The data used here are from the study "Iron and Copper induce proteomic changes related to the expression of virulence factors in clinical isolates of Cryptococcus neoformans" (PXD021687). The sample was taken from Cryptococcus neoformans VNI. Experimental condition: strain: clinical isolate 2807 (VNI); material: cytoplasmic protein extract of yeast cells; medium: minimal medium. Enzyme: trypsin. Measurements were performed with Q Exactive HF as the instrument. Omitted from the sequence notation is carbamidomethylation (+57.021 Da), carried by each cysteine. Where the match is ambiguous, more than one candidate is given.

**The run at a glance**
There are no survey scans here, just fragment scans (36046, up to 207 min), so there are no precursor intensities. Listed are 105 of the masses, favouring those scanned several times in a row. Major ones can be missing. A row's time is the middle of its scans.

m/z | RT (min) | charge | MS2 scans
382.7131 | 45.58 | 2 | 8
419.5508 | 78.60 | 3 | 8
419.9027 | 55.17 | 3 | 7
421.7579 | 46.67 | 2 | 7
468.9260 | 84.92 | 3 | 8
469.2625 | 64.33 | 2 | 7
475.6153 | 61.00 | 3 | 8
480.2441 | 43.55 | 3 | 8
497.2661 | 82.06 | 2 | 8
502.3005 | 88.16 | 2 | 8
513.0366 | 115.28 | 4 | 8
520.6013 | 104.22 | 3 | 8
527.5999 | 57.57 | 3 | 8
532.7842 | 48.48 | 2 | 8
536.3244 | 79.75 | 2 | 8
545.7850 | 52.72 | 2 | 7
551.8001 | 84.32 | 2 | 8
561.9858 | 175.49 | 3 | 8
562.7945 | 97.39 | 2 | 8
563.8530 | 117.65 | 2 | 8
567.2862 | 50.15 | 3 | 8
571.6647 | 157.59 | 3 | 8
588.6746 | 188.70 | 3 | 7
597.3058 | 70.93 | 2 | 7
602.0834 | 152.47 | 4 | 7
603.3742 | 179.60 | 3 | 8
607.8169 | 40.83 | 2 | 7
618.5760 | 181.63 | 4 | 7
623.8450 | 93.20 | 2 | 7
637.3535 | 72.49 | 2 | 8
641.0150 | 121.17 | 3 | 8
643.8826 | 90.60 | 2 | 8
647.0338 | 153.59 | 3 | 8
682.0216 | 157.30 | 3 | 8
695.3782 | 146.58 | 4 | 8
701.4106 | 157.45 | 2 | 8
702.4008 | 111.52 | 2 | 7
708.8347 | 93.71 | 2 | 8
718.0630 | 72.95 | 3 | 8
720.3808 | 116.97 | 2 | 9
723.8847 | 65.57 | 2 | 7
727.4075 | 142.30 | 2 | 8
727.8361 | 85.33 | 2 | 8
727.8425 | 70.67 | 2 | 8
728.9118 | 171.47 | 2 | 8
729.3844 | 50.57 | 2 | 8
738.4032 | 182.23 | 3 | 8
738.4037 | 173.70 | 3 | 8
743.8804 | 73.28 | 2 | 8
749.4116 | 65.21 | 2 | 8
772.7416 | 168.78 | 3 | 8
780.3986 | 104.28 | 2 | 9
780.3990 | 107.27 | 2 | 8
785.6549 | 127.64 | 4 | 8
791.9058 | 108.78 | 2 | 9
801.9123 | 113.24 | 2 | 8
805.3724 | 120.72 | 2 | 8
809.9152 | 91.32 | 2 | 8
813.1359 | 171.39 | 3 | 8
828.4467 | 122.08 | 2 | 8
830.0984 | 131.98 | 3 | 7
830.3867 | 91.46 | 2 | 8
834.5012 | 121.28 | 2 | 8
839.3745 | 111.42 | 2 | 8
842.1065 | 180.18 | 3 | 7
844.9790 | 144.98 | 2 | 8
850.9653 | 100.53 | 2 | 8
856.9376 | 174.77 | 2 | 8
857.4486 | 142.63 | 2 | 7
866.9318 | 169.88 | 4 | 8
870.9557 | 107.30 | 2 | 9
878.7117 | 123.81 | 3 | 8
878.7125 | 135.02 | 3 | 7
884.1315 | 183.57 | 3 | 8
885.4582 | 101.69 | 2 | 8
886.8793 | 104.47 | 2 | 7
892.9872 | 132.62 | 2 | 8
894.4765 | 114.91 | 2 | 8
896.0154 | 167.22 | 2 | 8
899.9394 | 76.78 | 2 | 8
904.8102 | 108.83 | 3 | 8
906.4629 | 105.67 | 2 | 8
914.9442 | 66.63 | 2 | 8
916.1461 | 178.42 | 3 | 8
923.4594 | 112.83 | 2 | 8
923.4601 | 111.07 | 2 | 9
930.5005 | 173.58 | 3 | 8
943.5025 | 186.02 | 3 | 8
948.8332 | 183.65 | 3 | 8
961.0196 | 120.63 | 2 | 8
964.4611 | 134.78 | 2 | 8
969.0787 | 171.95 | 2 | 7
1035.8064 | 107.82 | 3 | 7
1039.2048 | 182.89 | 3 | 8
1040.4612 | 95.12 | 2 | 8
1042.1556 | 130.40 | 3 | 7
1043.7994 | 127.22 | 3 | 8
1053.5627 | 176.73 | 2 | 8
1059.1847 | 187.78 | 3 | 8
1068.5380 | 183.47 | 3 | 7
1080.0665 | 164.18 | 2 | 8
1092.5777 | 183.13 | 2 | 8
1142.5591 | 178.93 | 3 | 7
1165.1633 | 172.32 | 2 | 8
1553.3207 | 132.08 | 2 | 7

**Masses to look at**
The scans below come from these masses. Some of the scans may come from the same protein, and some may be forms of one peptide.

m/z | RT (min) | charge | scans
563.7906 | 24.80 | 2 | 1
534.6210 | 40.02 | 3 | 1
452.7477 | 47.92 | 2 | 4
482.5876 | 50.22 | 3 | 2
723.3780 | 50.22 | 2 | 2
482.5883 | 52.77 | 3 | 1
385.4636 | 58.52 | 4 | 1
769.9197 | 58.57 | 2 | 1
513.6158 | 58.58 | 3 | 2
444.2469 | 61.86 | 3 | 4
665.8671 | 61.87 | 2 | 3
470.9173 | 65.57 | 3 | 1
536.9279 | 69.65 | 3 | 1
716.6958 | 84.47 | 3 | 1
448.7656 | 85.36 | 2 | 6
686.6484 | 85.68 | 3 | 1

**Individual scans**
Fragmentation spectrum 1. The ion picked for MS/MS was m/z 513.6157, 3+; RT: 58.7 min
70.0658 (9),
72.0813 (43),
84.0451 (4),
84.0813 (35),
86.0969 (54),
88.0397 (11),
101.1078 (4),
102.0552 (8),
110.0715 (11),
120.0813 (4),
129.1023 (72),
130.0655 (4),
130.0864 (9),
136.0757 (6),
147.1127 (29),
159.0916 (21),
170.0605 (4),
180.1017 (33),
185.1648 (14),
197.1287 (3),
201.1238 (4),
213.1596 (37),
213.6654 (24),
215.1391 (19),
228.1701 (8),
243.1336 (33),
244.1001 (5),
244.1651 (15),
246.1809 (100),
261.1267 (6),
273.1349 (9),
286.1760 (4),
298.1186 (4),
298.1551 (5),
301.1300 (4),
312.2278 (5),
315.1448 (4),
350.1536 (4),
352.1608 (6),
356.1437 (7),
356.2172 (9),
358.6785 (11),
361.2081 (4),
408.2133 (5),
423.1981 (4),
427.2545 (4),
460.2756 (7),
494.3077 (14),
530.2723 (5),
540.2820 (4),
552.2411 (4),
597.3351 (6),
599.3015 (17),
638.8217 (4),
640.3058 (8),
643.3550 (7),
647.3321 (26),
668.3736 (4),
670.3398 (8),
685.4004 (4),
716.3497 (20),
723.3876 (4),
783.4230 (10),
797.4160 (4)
Interpretation: KWQSLVEAHVDVK, confident, 98%
Protein: Small ribosomal subunit protein eS1 (RPS1, J9VLP5)
Fragment assignments: 246.1809 y2, 129.1023 y1-H2O, 86.0969 immonium L/I, 72.0813 immonium V, 84.0813 immonium K-NH3, 147.1127 y1, 647.3321 b11 2+, 159.0916 immonium W, 110.0715 immonium H, 88.0397 immonium D, 130.0864 y1-NH3, 228.1701 y2-H2O, 102.0552 immonium E, 460.2756 y4, 643.3550 b5, 597.3351 y5, 352.1608 int. HVD, 298.1551 b2-NH3, 530.2723 b4, 638.8217 b11-NH3 2+, 668.3736 y6, 423.1981 int. AHVD, 540.2820 b9 2+, 797.4160 y7, 101.1078 a1, 84.0451 immonium E-H2O, 361.2081 y3

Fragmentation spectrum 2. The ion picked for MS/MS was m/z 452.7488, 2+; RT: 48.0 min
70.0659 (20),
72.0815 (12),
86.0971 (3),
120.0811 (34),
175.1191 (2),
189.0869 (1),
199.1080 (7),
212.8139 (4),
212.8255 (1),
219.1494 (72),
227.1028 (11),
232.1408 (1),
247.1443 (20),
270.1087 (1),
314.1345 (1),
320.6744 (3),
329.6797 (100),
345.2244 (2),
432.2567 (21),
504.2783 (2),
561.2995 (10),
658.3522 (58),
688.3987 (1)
Interpretation: FVPESIGR, confident, 99%
Protein: Small ribosomal subunit protein eS1 (RPS1, J9VLP5)
Fragment assignments: 329.6797 y6 2+, 219.1494 a2, 658.3522 y6, 120.0811 immonium F, 432.2567 y4, 247.1443 b2, 70.0659 immonium P, 72.0815 immonium V, 227.1028 int. PE, 561.2995 y5, 199.1080 int. PE-CO, 320.6744 y6-H2O 2+, 86.0971 immonium L/I, 175.1191 y1, 345.2244 y3, 232.1408 y2, 314.1345 int. PES

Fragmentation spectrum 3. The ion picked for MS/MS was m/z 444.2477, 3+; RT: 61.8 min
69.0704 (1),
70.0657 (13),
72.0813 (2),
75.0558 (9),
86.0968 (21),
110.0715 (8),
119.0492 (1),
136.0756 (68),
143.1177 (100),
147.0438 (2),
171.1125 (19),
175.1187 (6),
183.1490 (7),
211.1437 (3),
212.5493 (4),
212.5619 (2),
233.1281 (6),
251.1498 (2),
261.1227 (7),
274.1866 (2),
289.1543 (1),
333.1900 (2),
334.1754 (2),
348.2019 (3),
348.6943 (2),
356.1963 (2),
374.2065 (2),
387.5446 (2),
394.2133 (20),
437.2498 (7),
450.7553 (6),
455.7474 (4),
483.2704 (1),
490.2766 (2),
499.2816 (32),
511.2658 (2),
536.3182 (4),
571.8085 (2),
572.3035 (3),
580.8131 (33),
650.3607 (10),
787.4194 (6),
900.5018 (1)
Interpretation: GIYPLHNVYVR, confident, 99%
Protein: Small ribosomal subunit protein eS1 (RPS1, J9VLP5)
Fragment assignments: 143.1177 a2, 136.0756 immonium Y, 580.8131 y9 2+, 499.2816 y8 2+, 86.0968 immonium L/I, 394.2133 y6 2+, 171.1125 b2, 70.0657 immonium P, 650.3607 y5, 110.0715 immonium H, 183.1490 int. PL-CO, 437.2498 y3, 261.1227 int. YP, 175.1187 y1, 450.7553 y7 2+, 787.4194 y6, 233.1281 int. YP-CO, 536.3182 y4, 211.1437 int. PL, 572.3035 y9-NH3 2+, 348.2019 int. PLH, 374.2065 int. IYP, 387.5446 y9 3+, 251.1498 int. LH, 274.1866 y2, 334.1754 b3, 511.2658 int. YPLH, 72.0813 immonium V, 333.1900 y8 3+, 900.5018 y7

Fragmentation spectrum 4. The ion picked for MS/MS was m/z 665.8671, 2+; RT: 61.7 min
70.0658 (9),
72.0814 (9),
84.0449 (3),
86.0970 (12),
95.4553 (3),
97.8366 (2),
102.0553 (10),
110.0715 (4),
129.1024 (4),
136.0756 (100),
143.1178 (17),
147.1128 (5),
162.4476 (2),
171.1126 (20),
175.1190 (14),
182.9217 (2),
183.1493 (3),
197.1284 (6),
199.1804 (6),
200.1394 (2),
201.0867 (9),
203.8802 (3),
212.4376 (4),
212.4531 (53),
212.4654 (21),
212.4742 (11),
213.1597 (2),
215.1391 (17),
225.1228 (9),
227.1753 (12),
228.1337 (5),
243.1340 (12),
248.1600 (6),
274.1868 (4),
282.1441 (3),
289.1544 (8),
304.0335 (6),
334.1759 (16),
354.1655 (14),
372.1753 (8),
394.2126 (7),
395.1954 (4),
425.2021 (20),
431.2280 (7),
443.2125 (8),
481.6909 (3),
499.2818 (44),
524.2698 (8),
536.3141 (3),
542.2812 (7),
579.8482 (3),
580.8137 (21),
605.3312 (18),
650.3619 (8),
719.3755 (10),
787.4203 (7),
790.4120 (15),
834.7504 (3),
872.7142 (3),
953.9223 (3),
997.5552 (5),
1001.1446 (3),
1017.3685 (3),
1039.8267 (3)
Same neutral mass as scan 3, in a different charge state and at about the same time. The peaks in common include that scan's y1, y2, y4, y5, y6, y6 2+, y8 2+ and y9 2+.
Interpretation: GIYPLHNVYVR, confident, 99%
Protein: Small ribosomal subunit protein eS1 (RPS1, J9VLP5)
Fragment assignments: 136.0756 immonium Y, 499.2818 y8 2+, 580.8137 y9 2+, 171.1126 b2, 143.1178 a2, 334.1759 b3, 175.1190 y1, 86.0970 immonium L/I, 70.0658 immonium P, 72.0814 immonium V, 650.3619 y5, 431.2280 b4, 787.4203 y6, 394.2126 y6 2+, 997.5552 y8, 274.1868 y2, 110.0715 immonium H, 536.3141 y4
Probably co-isolated: ELEAVANPIM[Oxidation]TK, 2+, precursor 666.35. Ions: 147.1128 y1, 243.1340 b2, 248.1600 y2, 372.1753 b3, 395.1954 y3, 443.2125 b4, 542.2812 b5, 605.3312 y5, 719.3755 y6, 790.4120 y7

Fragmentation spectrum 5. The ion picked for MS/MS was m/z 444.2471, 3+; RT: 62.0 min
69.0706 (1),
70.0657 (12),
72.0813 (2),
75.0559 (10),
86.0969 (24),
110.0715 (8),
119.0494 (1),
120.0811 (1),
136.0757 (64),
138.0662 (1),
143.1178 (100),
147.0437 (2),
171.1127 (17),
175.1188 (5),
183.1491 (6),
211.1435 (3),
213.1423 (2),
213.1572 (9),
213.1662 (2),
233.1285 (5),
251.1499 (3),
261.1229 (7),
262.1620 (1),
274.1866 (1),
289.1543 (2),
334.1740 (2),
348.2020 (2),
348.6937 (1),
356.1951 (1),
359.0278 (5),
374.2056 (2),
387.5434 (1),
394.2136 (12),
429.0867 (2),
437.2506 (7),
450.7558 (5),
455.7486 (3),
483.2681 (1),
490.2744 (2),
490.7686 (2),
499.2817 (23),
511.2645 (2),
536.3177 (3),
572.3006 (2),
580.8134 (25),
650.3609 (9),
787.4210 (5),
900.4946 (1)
Same neutral mass as scan 4, at another charge and at about the same time. Shared peaks include that scan's y1, y2, y4, y5, y6, y6 2+, y8 2+ and y9 2+.
Interpretation: GIYPLHNVYVR, confident, 99%
Protein: Small ribosomal subunit protein eS1 (RPS1, J9VLP5)
Fragment assignments: 143.1178 a2, 136.0757 immonium Y, 580.8134 y9 2+, 86.0969 immonium L/I, 499.2817 y8 2+, 171.1127 b2, 70.0657 immonium P, 394.2136 y6 2+, 650.3609 y5, 110.0715 immonium H, 261.1229 int. YP, 437.2506 y3, 183.1491 int. PL-CO, 787.4210 y6, 175.1188 y1, 233.1285 int. YP-CO, 450.7558 y7 2+, 211.1435 int. PL, 536.3177 y4, 251.1499 int. LH, 348.2020 int. PLH, 72.0813 immonium V, 511.2645 int. YPLH, 374.2056 int. IYP, 572.3006 y9-NH3 2+, 490.7686 y8-NH3 2+, 334.1740 b3, 274.1866 y2, 387.5434 y9 3+

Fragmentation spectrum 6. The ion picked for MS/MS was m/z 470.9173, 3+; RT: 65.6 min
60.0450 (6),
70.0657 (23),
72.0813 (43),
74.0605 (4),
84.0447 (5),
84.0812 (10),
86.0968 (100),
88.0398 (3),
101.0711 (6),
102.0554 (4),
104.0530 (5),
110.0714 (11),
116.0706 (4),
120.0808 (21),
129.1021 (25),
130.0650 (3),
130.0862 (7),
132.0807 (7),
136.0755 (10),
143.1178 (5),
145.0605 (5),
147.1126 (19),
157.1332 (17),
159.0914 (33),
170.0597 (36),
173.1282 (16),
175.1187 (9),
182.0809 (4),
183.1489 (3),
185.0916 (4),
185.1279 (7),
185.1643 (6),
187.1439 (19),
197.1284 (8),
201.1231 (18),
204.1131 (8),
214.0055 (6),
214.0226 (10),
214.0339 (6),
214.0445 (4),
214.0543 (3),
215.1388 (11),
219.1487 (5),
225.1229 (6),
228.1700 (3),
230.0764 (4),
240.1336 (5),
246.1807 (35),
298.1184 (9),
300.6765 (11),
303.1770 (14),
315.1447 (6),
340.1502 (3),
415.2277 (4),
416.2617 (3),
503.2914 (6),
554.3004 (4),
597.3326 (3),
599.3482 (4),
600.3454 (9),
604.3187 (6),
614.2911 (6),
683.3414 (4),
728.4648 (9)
Against scan 1, the neutral mass is about 128.10 Da lighter. The peaks in common include that scan's y1, y2 and y5.
Interpretation: WQSLVEAHVDVK, fairly confident, 90%
Protein: Small ribosomal subunit protein eS1 (RPS1, J9VLP5)
Fragment assignments: 86.0968 immonium L/I, 72.0813 immonium V, 246.1807 y2, 159.0914 immonium W, 129.1021 y1-H2O, 147.1126 y1, 110.0714 immonium H, 84.0812 immonium K-NH3, 298.1184 b2-NH3, 130.0862 y1-NH3, 604.3187 y11-NH3 2+, 315.1447 b2, 60.0450 immonium S, 101.0711 immonium Q, 84.0447 immonium E-H2O, 102.0554 immonium E, 74.0605 y1 2+, 88.0398 immonium D, 228.1700 y2-H2O, 597.3326 y5

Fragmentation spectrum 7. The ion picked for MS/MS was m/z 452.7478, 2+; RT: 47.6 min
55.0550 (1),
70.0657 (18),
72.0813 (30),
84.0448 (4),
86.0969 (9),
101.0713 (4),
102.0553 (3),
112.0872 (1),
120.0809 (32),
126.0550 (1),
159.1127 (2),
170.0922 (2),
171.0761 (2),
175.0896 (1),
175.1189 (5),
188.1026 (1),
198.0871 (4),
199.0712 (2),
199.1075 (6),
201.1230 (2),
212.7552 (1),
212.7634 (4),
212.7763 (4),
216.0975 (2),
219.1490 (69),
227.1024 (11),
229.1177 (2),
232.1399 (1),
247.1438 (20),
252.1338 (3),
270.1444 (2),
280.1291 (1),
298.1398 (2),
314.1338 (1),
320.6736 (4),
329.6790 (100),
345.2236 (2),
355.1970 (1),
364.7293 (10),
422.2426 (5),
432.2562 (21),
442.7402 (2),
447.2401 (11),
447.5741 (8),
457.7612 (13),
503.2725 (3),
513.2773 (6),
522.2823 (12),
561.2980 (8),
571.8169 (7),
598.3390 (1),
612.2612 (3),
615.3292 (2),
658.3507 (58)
The same precursor as scan 2 and at about the same time. Shared peaks include that scan's b2, y1, y2, y3, y4, y5, y6 and y6 2+.
Interpretation: FVPESIGR, confident, 99%
Protein: Small ribosomal subunit protein eS1 (RPS1, J9VLP5)
Fragment assignments: 329.6790 y6 2+, 219.1490 a2, 658.3507 y6, 120.0809 immonium F, 72.0813 immonium V, 432.2562 y4, 247.1438 b2, 70.0657 immonium P, 227.1024 int. PE, 86.0969 immonium L/I, 561.2980 y5, 199.1075 int. PE-CO, 175.1189 y1, 84.0448 immonium E-H2O, 320.6736 y6-H2O 2+, 102.0553 immonium E, 201.1230 int. SI, 345.2236 y3, 314.1338 int. PES, 112.0872 immonium R-NH3, 232.1399 y2

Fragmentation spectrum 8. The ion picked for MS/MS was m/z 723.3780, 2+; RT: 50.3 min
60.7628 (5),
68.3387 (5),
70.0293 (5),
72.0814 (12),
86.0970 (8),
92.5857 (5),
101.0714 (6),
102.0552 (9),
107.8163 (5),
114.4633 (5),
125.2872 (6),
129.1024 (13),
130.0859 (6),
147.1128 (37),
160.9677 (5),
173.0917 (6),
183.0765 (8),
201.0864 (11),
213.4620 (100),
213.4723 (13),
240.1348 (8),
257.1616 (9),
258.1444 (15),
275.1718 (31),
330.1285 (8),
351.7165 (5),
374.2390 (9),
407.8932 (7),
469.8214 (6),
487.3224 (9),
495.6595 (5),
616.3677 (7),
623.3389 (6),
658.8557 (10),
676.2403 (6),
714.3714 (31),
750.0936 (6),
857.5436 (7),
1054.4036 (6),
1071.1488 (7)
Interpretation: EAEGSDLKELVQK, confident, 99%
Protein: Small ribosomal subunit protein eS1 (RPS1, J9VLP5)
Fragment assignments: 147.1128 y1, 275.1718 y2, 714.3714 p-H2O 2+, 258.1444 y2-NH3, 129.1024 y1-H2O, 72.0814 immonium V, 201.0864 b2, 658.8557 y12 2+, 374.2390 y3, 487.3224 y4, 257.1616 y2-H2O, 102.0552 a1, 183.0765 b2-H2O, 86.0970 immonium L/I, 330.1285 b3, 857.5436 y7, 616.3677 y5, 623.3389 y11 2+, 130.0859 y1-NH3, 173.0917 a2, 101.0714 immonium Q

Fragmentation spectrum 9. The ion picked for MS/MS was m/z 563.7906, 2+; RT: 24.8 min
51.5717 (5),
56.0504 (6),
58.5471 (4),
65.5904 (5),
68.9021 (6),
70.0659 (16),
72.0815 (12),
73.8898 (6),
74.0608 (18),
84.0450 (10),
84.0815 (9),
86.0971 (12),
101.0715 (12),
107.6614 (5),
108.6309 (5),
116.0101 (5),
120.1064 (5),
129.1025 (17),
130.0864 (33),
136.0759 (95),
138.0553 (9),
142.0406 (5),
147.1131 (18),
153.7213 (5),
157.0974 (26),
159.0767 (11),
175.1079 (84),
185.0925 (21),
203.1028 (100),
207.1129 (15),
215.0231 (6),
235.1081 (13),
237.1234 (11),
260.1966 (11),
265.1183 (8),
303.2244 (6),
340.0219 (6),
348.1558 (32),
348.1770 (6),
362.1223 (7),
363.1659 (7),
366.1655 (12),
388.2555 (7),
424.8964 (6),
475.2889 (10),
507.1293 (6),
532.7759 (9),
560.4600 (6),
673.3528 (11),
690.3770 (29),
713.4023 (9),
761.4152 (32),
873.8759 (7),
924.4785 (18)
Interpretation: TTYAQSSQLK, confident, 99%
Protein: Small ribosomal subunit protein eS1 (RPS1, J9VLP5)
Fragment assignments: 203.1028 b2, 136.0759 immonium Y, 175.1079 a2, 130.0864 y1-NH3, 761.4152 y7, 348.1558 b3-H2O, 690.3770 y6, 185.0925 b2-H2O, 924.4785 y8, 74.0608 a1, 147.1131 y1, 129.1025 y1-H2O, 207.1129 int. YA-CO, 235.1081 int. YA, 366.1655 b3, 86.0971 immonium L/I, 101.0715 immonium Q, 260.1966 y2, 237.1234 int. TY-CO, 673.3528 y6-NH3, 84.0450 immonium Q-NH3, 475.2889 y4, 84.0815 immonium K-NH3, 265.1183 int. TY, 363.1659 int. YAQ, 388.2555 y3

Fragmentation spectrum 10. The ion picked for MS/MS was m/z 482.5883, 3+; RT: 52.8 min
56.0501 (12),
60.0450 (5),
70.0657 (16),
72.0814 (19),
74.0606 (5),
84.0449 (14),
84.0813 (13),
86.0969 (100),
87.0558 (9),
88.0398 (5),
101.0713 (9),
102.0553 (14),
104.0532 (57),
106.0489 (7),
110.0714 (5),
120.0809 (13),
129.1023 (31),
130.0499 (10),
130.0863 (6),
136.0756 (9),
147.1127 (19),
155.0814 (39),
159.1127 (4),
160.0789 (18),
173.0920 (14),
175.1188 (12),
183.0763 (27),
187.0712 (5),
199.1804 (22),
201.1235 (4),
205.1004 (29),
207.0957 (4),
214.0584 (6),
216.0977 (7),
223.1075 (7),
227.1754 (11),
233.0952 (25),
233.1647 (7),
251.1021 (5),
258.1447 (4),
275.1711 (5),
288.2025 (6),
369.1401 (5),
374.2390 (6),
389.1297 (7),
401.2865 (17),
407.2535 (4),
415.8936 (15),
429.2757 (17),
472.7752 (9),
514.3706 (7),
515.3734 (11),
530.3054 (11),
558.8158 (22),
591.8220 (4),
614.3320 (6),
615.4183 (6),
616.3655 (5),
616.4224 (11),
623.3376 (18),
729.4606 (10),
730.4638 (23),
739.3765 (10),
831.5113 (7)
The same neutral mass as scan 8, in a different charge state, but 2 min later. Recurring here: scan 8's y1, y2, y3, y5 and y11 2+.
Interpretation: EAEGSDLKELVQK, confident, 99%
Protein: Small ribosomal subunit protein eS1 (RPS1, J9VLP5)
Fragment assignments: 86.0969 immonium L/I, 129.1023 y1-H2O, 183.0763 b2-H2O, 558.8158 y10 2+, 147.1127 y1, 72.0814 immonium V, 623.3376 y11 2+, 429.2757 y7 2+, 415.8936 y11 3+, 173.0920 a2, 84.0449 immonium E-H2O, 102.0553 a1, 84.0813 immonium K-NH3, 530.3054 y9 2+, 101.0713 immonium Q, 389.1297 int. EGSD, 130.0863 y1-NH3, 374.2390 y3, 614.3320 y11-H2O 2+, 74.0606 y1 2+, 369.1401 b4-H2O, 616.3655 y5, 60.0450 immonium S, 88.0398 immonium D, 275.1711 y2, 258.1447 y2-NH3
Probably co-isolated: MTNTIIIR, 2+, precursor 481.28. Ions: 175.1188 y1, 233.0952 b2, 288.2025 y2, 401.2865 y3, 514.3706 y4, 615.4183 y5, 729.4606 y6

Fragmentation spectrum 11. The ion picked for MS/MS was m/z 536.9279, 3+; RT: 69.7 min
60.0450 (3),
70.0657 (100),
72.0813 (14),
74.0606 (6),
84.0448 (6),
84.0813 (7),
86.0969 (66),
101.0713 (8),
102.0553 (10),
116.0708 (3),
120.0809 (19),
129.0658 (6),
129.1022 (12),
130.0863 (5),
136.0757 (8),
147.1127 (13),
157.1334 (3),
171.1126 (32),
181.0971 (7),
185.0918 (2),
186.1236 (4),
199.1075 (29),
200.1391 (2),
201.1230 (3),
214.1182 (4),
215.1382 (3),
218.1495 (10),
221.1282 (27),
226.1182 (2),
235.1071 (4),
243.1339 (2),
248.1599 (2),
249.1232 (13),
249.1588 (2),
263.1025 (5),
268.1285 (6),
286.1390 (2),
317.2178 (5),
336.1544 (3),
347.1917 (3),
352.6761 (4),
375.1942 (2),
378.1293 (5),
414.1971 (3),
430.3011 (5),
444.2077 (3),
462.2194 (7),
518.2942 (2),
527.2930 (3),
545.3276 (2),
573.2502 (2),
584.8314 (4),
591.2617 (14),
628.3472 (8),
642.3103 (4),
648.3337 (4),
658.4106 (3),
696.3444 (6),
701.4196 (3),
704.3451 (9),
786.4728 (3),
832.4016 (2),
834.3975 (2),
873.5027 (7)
Interpretation: AGLKDYEGALEDAEK, fairly confident, 95%
Protein: Stress-induced-phosphoprotein 1 (CNAG_00100, J9VD75)
Fragment assignments: 86.0969 immonium L/I, 591.2617 y5, 147.1127 y1, 129.1022 y1-H2O, 102.0553 immonium E, 704.3451 y6, 101.0713 a2, 136.0757 immonium Y, 462.2194 y4, 84.0813 immonium K-NH3, 84.0448 immonium E-H2O, 129.0658 b2, 74.0606 y1 2+, 130.0863 y1-NH3, 352.6761 y6 2+, 648.3337 b6, 347.1917 y3, 444.2077 y4-H2O, 573.2502 y5-H2O, 834.3975 b8, 832.4016 y8

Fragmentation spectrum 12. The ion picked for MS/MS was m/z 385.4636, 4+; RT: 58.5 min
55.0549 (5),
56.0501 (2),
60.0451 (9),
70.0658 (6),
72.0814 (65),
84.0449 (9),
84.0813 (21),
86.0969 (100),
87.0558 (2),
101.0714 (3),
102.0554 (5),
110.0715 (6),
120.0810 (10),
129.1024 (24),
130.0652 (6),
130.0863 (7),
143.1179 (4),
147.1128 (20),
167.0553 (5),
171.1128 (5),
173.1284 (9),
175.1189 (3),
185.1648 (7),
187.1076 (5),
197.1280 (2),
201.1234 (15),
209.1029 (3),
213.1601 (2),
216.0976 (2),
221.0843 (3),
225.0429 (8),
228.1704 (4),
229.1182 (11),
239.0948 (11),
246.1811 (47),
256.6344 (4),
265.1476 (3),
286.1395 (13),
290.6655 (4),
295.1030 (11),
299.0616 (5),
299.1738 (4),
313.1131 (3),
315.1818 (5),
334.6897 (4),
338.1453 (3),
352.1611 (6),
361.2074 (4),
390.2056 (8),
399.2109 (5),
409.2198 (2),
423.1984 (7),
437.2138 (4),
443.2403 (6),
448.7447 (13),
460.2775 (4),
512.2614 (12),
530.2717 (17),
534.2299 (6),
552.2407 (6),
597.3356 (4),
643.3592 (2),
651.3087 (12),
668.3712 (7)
The same neutral mass as scan 1, at another charge and at about the same time. The peaks in common include that scan's b4, b5, y1, y2, y3, y4, y5 and y6.
Interpretation: KWQSLVEAHVDVK, confident, 99%
Protein: Small ribosomal subunit protein eS1 (RPS1, J9VLP5)
Fragment assignments: 86.0969 immonium L/I, 72.0814 immonium V, 246.1811 y2, 129.1024 y1-H2O, 84.0813 immonium K-NH3, 147.1128 y1, 530.2717 b4, 201.1234 int. SL, 448.7447 y8 2+, 512.2614 b4-H2O, 229.1182 int. VE, 60.0451 immonium S, 84.0449 immonium E-H2O, 173.1284 int. SL-CO, 390.2056 y7-H2O 2+, 185.1648 int. LV-CO, 668.3712 y6, 130.0863 y1-NH3, 423.1984 int. AHVD, 110.0715 immonium H, 352.1611 int. HVD, 443.2403 b3, 102.0554 immonium E, 399.2109 y7 2+, 315.1818 b2, 437.2138 int. VEAH, 361.2074 y3, 460.2775 y4, 334.6897 y6 2+, 299.1738 y5 2+, 597.3356 y5, 256.6344 b4-H2O 2+, 228.1704 y2-H2O, 209.1029 int. AH, 338.1453 int. EAH, 101.0714 immonium Q, 643.3592 b5, 216.0976 int. QS, 213.1601 int. LV

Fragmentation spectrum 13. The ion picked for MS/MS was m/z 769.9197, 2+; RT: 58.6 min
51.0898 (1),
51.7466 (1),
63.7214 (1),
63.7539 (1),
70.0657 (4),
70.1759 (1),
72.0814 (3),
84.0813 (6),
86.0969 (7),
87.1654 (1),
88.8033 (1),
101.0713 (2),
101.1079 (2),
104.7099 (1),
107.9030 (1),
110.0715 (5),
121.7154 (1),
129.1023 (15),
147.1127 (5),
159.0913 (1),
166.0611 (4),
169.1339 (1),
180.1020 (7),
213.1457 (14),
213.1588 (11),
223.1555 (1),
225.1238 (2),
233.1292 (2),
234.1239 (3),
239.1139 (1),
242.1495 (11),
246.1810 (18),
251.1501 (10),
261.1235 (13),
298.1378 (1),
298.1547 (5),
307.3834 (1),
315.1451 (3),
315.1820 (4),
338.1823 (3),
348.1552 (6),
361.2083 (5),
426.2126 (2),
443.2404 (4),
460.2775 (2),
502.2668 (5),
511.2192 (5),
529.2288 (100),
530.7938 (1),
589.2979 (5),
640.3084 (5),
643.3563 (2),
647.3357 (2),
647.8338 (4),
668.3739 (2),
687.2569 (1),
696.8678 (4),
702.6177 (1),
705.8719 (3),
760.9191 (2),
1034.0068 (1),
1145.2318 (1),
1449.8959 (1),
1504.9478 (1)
Same neutral mass as scan 1, at another charge and at about the same time. Shared peaks include scan 1's b5, b11 2+, y1, y2, y3, y4 and y6.
Interpretation: KWQSLVEAHVDVK, confident, 99%
Protein: Small ribosomal subunit protein eS1 (RPS1, J9VLP5)
Fragment assignments: 246.1810 y2, 129.1023 y1-H2O, 86.0969 immonium L/I, 84.0813 immonium K-NH3, 361.2083 y3, 110.0715 immonium H, 147.1127 y1, 298.1547 b2-NH3, 443.2404 b3, 696.8678 b12 2+, 315.1820 b2, 705.8719 y12 2+, 72.0814 immonium V, 760.9191 p-H2O 2+, 101.0713 immonium Q, 101.1079 a1, 668.3739 y6, 647.3357 b11 2+, 460.2775 y4, 643.3563 b5, 426.2126 b3-NH3, 159.0913 immonium W

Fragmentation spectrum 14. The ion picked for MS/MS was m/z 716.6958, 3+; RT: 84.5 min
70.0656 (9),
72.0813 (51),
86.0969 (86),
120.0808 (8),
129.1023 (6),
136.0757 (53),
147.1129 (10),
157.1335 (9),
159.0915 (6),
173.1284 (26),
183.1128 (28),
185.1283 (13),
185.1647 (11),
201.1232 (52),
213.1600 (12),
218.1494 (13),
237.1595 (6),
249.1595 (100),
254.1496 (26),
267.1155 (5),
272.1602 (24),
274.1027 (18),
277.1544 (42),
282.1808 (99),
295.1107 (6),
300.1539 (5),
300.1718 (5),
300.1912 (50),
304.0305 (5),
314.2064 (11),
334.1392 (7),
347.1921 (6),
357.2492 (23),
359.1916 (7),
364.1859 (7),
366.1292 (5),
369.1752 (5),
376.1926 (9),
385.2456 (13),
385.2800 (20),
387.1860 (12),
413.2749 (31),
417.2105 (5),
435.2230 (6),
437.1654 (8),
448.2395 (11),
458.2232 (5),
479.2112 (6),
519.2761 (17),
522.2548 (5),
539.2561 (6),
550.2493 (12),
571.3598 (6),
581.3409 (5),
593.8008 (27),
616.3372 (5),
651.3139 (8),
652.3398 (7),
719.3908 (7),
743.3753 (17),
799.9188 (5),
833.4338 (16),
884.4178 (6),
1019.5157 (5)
Interpretation: LYSDAIALDPSNHVLYSNR, confident, 99%
Protein: Stress-induced-phosphoprotein 1 (CNAG_00100, J9VD75)
Fragment assignments: 249.1595 a2, 86.0969 immonium L/I, 136.0757 immonium Y, 72.0813 immonium V, 277.1544 b2, 593.8008 y10 2+, 274.1027 int. SDA, 743.3753 y13 2+, 387.1860 int. SDAI, 550.2493 b5, 70.0656 immonium P, 376.1926 y3, 437.1654 int. YSDA, 651.3139 y11 2+, 364.1859 b3, 652.3398 y5, 479.2112 b4, 539.2561 y4, 300.1539 int. DAI, 799.9188 y14 2+, 366.1292 int. YSD, 522.2548 a5
Probably co-isolated: VTVLWNTVATEAK, 2+, precursor 716.40. Ions: 147.1129 y1, 201.1232 b2, 218.1494 y2, 300.1912 b3, 347.1921 y3, 413.2749 b4, 448.2395 y4, 519.2761 y5, 719.3908 y7, 833.4338 y8, 1019.5157 y9

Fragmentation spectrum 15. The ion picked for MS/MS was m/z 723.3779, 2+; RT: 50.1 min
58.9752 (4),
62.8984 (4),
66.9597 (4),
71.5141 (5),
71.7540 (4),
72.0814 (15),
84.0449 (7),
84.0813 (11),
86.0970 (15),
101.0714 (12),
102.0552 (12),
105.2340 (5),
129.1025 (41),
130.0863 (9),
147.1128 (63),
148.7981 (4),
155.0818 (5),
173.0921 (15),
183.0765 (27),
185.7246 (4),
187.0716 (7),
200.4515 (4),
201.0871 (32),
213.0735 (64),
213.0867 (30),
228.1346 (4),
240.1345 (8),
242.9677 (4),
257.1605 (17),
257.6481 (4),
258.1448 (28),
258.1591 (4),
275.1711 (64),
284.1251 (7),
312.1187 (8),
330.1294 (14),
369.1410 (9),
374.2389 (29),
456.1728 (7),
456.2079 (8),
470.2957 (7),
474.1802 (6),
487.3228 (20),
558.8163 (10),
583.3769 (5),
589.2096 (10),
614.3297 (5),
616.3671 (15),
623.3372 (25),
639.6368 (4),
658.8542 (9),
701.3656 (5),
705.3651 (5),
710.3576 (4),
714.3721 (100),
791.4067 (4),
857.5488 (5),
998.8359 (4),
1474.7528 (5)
The same precursor as scan 8 and at about the same time. Recurring here: that scan's y1, y2, y3, y4, y5, y7, y11 2+ and y12 2+.
Interpretation: EAEGSDLKELVQK, confident, 99%
Protein: Small ribosomal subunit protein eS1 (RPS1, J9VLP5)
Fragment assignments: 714.3721 p-H2O 2+, 275.1711 y2, 147.1128 y1, 129.1025 y1-H2O, 201.0871 b2, 374.2389 y3, 258.1448 y2-NH3, 183.0765 b2-H2O, 623.3372 y11 2+, 487.3228 y4, 257.1605 y2-H2O, 86.0970 immonium L/I, 173.0921 a2, 616.3671 y5, 72.0814 immonium V, 330.1294 b3, 101.0714 immonium Q, 102.0552 a1, 84.0813 immonium K-NH3, 589.2096 b6, 558.8163 y10 2+, 658.8542 y12 2+, 369.1410 b4-H2O, 130.0863 y1-NH3, 312.1187 b3-H2O, 187.0716 int. EG, 456.1728 b5-H2O, 84.0449 immonium E-H2O, 470.2957 y4-NH3, 474.1802 b5, 857.5488 y7, 614.3297 y11-H2O 2+, 228.1346 int. VQ

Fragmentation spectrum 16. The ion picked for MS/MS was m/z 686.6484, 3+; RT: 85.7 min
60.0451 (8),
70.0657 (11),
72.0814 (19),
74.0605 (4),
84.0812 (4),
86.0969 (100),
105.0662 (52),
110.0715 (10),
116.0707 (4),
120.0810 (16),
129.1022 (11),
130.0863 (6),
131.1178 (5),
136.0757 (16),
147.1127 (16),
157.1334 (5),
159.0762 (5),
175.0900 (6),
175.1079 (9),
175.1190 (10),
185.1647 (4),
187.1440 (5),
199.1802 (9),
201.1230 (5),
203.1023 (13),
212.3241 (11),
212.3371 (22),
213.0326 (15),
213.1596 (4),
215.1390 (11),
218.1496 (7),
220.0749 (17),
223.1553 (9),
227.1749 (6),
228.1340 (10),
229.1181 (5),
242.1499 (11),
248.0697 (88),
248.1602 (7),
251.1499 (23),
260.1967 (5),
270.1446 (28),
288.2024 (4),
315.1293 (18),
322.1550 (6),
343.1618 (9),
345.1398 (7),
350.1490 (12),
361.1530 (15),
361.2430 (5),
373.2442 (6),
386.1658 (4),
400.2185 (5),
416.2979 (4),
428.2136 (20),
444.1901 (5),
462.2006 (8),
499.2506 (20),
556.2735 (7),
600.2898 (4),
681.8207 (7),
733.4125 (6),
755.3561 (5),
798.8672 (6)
Interpretation: SCLTSFYGM[Oxidation]DFTTDKLR, confident, 99%
Protein: Small ribosomal subunit protein eS1 (RPS1, J9VLP5)
Fragment assignments: 86.0969 immonium L/I, 248.0697 b2, 220.0749 a2, 120.0810 immonium F, 136.0757 immonium Y, 361.1530 b3, 175.1190 y1, 60.0451 a1, 462.2006 b4, 681.8207 y11 2+, 733.4125 y6, 798.8672 y13 2+, 755.3561 y12 2+, 444.1901 b4-H2O, 600.2898 y10 2+, 84.0812 immonium K-NH3, 288.2024 y2, 74.0605 immonium T, 416.2979 y3

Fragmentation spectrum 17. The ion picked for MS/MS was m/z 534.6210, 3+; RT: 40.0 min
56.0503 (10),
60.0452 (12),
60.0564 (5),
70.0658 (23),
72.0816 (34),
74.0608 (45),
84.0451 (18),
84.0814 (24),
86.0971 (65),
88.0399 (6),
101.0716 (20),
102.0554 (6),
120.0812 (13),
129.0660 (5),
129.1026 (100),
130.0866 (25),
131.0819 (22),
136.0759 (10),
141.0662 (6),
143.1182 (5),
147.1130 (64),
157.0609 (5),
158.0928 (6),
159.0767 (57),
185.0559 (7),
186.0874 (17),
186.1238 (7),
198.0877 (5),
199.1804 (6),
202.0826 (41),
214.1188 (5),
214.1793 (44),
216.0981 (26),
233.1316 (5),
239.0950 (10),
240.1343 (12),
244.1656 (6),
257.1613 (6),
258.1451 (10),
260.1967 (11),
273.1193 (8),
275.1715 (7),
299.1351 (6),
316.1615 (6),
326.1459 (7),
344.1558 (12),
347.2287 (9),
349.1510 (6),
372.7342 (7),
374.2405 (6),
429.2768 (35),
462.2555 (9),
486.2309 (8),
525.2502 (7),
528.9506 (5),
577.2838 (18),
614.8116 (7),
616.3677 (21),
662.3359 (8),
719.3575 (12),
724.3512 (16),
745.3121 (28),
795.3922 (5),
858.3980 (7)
Compared with scan 10, this peptide measures about 156.10 Da heavier. Recurring here: scan 10's y1, y1 2+, y2, y3, y5 and y7 2+.
Interpretation: REAEGSDLKELVQK, confident, 99%
Protein: Small ribosomal subunit protein eS1 (RPS1, J9VLP5)
Fragment assignments: 129.1026 y1-H2O, 86.0971 immonium L/I, 147.1130 y1, 74.0608 y1 2+, 429.2768 y7 2+, 72.0816 immonium V, 745.3121 b7, 130.0866 y1-NH3, 84.0814 immonium K-NH3, 616.3677 y5, 101.0716 immonium Q, 84.0451 immonium E-H2O, 60.0452 immonium S, 258.1451 y2-NH3, 486.2309 b4, 614.8116 b11 2+, 275.1715 y2, 858.3980 b8, 372.7342 y6 2+, 244.1656 y4 2+, 88.0399 immonium D, 102.0554 immonium E, 257.1613 y2-H2O, 374.2405 y3, 528.9506 p-NH3 3+
Probably co-isolated: TGGGAFDDSIK, 2+, precursor 534.25. Ions: 159.0767 b2, 216.0981 b3, 260.1967 y2, 273.1193 b4, 344.1558 b5, 347.2287 y3, 462.2555 y4, 577.2838 y5, 724.3512 y6, 795.3922 y7

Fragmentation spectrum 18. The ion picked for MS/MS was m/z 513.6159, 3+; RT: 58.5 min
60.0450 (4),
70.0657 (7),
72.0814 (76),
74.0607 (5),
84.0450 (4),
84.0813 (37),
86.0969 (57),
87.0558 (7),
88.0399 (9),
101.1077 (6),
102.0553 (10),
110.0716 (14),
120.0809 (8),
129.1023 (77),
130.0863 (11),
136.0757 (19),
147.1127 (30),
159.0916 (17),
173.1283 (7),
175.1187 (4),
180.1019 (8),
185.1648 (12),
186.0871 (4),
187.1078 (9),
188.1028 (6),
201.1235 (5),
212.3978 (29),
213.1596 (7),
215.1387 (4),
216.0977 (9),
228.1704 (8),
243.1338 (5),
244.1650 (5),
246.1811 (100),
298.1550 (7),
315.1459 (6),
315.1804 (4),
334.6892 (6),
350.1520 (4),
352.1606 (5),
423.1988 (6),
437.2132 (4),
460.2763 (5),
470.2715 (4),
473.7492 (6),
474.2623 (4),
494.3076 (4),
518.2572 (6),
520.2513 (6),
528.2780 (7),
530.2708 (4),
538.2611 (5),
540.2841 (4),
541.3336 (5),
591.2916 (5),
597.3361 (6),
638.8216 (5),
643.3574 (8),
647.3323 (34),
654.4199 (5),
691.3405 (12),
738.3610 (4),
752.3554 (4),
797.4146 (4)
Same neutral mass as scan 12, in a different charge state and at about the same time. Shared peaks include that scan's b2, b4, b5, y1, y2, y4, y5 and y6 2+.
Interpretation: KWQSLVEAHVDVK, confident, 99%
Protein: Small ribosomal subunit protein eS1 (RPS1, J9VLP5)
Fragment assignments: 246.1811 y2, 129.1023 y1-H2O, 72.0814 immonium V, 86.0969 immonium L/I, 84.0813 immonium K-NH3, 647.3323 b11 2+, 147.1127 y1, 159.0916 immonium W, 110.0716 immonium H, 185.1648 int. LV-CO, 130.0863 y1-NH3, 102.0553 immonium E, 216.0977 int. QS, 88.0399 immonium D, 228.1704 y2-H2O, 643.3574 b5, 213.1596 int. LV, 298.1550 b2-NH3, 173.1283 int. SL-CO, 334.6892 y6 2+, 597.3361 y5, 315.1459 int. WQ, 188.1028 int. QS-CO, 101.1077 a1, 423.1988 int. AHVD, 74.0607 y1 2+, 201.1235 int. SL, 352.1606 int. HVD, 460.2763 y4, 638.8216 b11-NH3 2+, 84.0450 immonium E-H2O, 315.1804 b2, 797.4146 y7, 530.2708 b4, 437.2132 int. VEAH, 60.0450 immonium S, 540.2841 b9 2+

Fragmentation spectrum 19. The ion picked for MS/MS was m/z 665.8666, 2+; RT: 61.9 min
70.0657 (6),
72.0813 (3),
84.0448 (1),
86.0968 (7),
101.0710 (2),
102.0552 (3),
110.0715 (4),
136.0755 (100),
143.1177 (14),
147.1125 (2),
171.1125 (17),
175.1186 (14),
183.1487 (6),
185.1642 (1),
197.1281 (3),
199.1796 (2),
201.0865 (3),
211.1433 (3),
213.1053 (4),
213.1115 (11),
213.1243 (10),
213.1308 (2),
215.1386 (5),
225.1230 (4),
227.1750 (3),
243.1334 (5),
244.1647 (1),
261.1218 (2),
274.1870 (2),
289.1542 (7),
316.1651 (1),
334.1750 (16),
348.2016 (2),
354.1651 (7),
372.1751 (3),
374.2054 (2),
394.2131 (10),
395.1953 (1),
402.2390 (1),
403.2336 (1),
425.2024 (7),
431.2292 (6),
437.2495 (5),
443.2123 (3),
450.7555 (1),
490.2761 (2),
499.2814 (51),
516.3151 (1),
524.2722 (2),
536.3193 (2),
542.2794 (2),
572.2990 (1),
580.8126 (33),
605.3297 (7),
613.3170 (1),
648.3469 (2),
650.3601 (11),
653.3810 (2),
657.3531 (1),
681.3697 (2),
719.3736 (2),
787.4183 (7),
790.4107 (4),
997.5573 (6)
Same neutral mass as scan 5, at another charge and at about the same time. Recurring here: that scan's y3, y4, y5, y6, y6 2+, y7 2+, y8 2+ and y9 2+.
Interpretation: GIYPLHNVYVR, confident, 99%
Protein: Small ribosomal subunit protein eS1 (RPS1, J9VLP5)
Fragment assignments: 136.0755 immonium Y, 499.2814 y8 2+, 580.8126 y9 2+, 171.1125 b2, 334.1750 b3, 143.1177 a2, 175.1186 y1, 650.3601 y5, 394.2131 y6 2+, 86.0968 immonium L/I, 787.4183 y6, 183.1487 int. PL-CO, 997.5573 y8, 70.0657 immonium P, 431.2292 b4, 437.2495 y3, 110.0715 immonium H, 72.0813 immonium V, 211.1433 int. PL, 536.3193 y4, 274.1870 y2, 348.2016 int. PLH, 681.3697 b6, 374.2054 int. IYP, 261.1218 int. YP, 450.7555 y7 2+, 403.2336 a4, 316.1651 b3-H2O, 657.3531 p-NH3 2+, 572.2990 y9-NH3 2+
Probably co-isolated: ELEAVANPIM[Oxidation]TK, 2+, precursor 666.35. Ions: 147.1125 y1, 243.1334 b2, 372.1751 b3, 395.1953 y3, 443.2123 b4, 542.2794 b5, 605.3297 y5, 613.3170 b6, 719.3736 y6, 790.4107 y7

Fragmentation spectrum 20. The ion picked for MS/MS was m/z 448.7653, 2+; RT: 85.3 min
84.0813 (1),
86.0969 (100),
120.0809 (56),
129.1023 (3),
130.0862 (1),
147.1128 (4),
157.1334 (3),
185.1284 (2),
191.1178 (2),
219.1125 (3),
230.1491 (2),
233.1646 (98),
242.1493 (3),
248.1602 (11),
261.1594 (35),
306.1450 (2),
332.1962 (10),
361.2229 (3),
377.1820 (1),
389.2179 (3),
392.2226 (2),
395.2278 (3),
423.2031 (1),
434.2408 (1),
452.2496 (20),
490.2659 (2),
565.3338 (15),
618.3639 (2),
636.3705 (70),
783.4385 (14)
Interpretation: LFAIGFTK, confident, 99%
Protein: Small ribosomal subunit protein eS1 (RPS1, J9VLP5)
Fragment assignments: 86.0969 immonium L/I, 233.1646 a2, 636.3705 y6, 120.0809 immonium F, 261.1594 b2, 452.2496 y4, 565.3338 y5, 783.4385 y7, 248.1602 y2, 332.1962 b3, 147.1128 y1, 395.2278 y3, 129.1023 y1-H2O, 219.1125 int. FA, 157.1334 int. AI-CO, 242.1493 int. AIG, 389.2179 int. FAIG, 191.1178 int. FA-CO, 185.1284 int. AI, 306.1450 int. GFT, 618.3639 y6-H2O, 230.1491 y2-H2O, 392.2226 y7 2+, 84.0813 immonium K-NH3, 434.2408 y4-H2O, 130.0862 y1-NH3

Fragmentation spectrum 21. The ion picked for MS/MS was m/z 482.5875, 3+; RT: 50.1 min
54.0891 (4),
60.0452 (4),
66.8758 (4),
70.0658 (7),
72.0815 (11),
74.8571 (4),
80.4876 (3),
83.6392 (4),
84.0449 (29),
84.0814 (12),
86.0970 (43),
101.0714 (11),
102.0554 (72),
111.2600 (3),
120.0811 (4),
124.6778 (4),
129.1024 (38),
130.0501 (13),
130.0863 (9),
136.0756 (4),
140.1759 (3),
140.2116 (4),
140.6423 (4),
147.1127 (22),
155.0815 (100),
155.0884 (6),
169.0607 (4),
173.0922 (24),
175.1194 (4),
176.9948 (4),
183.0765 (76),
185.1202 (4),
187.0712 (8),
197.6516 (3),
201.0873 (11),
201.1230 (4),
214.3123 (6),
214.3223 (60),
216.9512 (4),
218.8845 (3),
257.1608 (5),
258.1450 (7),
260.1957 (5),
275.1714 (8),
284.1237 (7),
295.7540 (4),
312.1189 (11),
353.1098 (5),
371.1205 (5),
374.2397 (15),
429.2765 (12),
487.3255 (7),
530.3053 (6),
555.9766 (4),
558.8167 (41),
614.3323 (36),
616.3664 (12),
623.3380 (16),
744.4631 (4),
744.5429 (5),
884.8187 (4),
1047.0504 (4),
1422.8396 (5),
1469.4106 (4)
The same neutral mass as scan 15, in a different charge state and at about the same time. Recurring here: scan 15's b2, y1, y2, y3, y4, y5, y10 2+ and y11 2+.
Interpretation: EAEGSDLKELVQK, confident, 99%
Protein: Small ribosomal subunit protein eS1 (RPS1, J9VLP5)
Fragment assignments: 183.0765 b2-H2O, 102.0554 a1, 86.0970 immonium L/I, 558.8167 y10 2+, 129.1024 y1-H2O, 614.3323 y11-H2O 2+, 84.0449 immonium E-H2O, 173.0922 a2, 147.1127 y1, 623.3380 y11 2+, 374.2397 y3, 429.2765 y7 2+, 616.3664 y5, 84.0814 immonium K-NH3, 312.1189 b3-H2O, 201.0873 b2, 72.0815 immonium V, 101.0714 immonium Q, 130.0863 y1-NH3, 187.0712 int. EG, 275.1714 y2, 487.3255 y4, 258.1450 y2-NH3, 530.3053 y9 2+, 257.1608 y2-H2O, 169.0607 int. EG-H2O, 744.4631 y6, 60.0452 immonium S

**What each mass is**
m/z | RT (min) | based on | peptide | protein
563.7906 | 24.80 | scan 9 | TTYAQSSQLK | RPS1
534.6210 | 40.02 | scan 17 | REAEGSDLKELVQK | RPS1
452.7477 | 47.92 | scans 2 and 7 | FVPESIGR | RPS1
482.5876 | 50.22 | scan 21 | EAEGSDLKELVQK | RPS1
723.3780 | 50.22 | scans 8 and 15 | EAEGSDLKELVQK | RPS1
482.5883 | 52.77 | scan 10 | EAEGSDLKELVQK | RPS1
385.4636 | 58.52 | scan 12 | KWQSLVEAHVDVK | RPS1
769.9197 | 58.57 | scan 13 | KWQSLVEAHVDVK | RPS1
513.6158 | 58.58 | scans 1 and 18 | KWQSLVEAHVDVK | RPS1
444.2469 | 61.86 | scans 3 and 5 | GIYPLHNVYVR | RPS1
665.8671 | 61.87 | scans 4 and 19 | GIYPLHNVYVR | RPS1
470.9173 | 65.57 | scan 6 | WQSLVEAHVDVK | RPS1
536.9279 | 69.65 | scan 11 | AGLKDYEGALEDAEK | Stress-induced-phosphoprotein 1 (J9VD75)
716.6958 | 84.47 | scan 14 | LYSDAIALDPSNHVLYSNR | Stress-induced-phosphoprotein 1 (J9VD75)
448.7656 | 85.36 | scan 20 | LFAIGFTK | RPS1
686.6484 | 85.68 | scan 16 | SCLTSFYGM[Oxidation]DFTTDKLR | RPS1

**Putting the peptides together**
- Scans 1, 2, 3, 4, 5, 6, 7, 8, 9, 10, 12, 13, 15, 16, 17, 18, 19, 20 and 21: 9 peptides of Small ribosomal subunit protein eS1 (RPS1, J9VLP5). These scans cover residues 95-111, 116-128, 137-144, 153-162, 174-195 and 203-213 of its 259 residues.
- Scans 11 and 14: 2 peptides of Stress-induced-phosphoprotein 1 (CNAG_00100, J9VD75). These scans cover residues 26-44 and 49-63 of its 584 residues.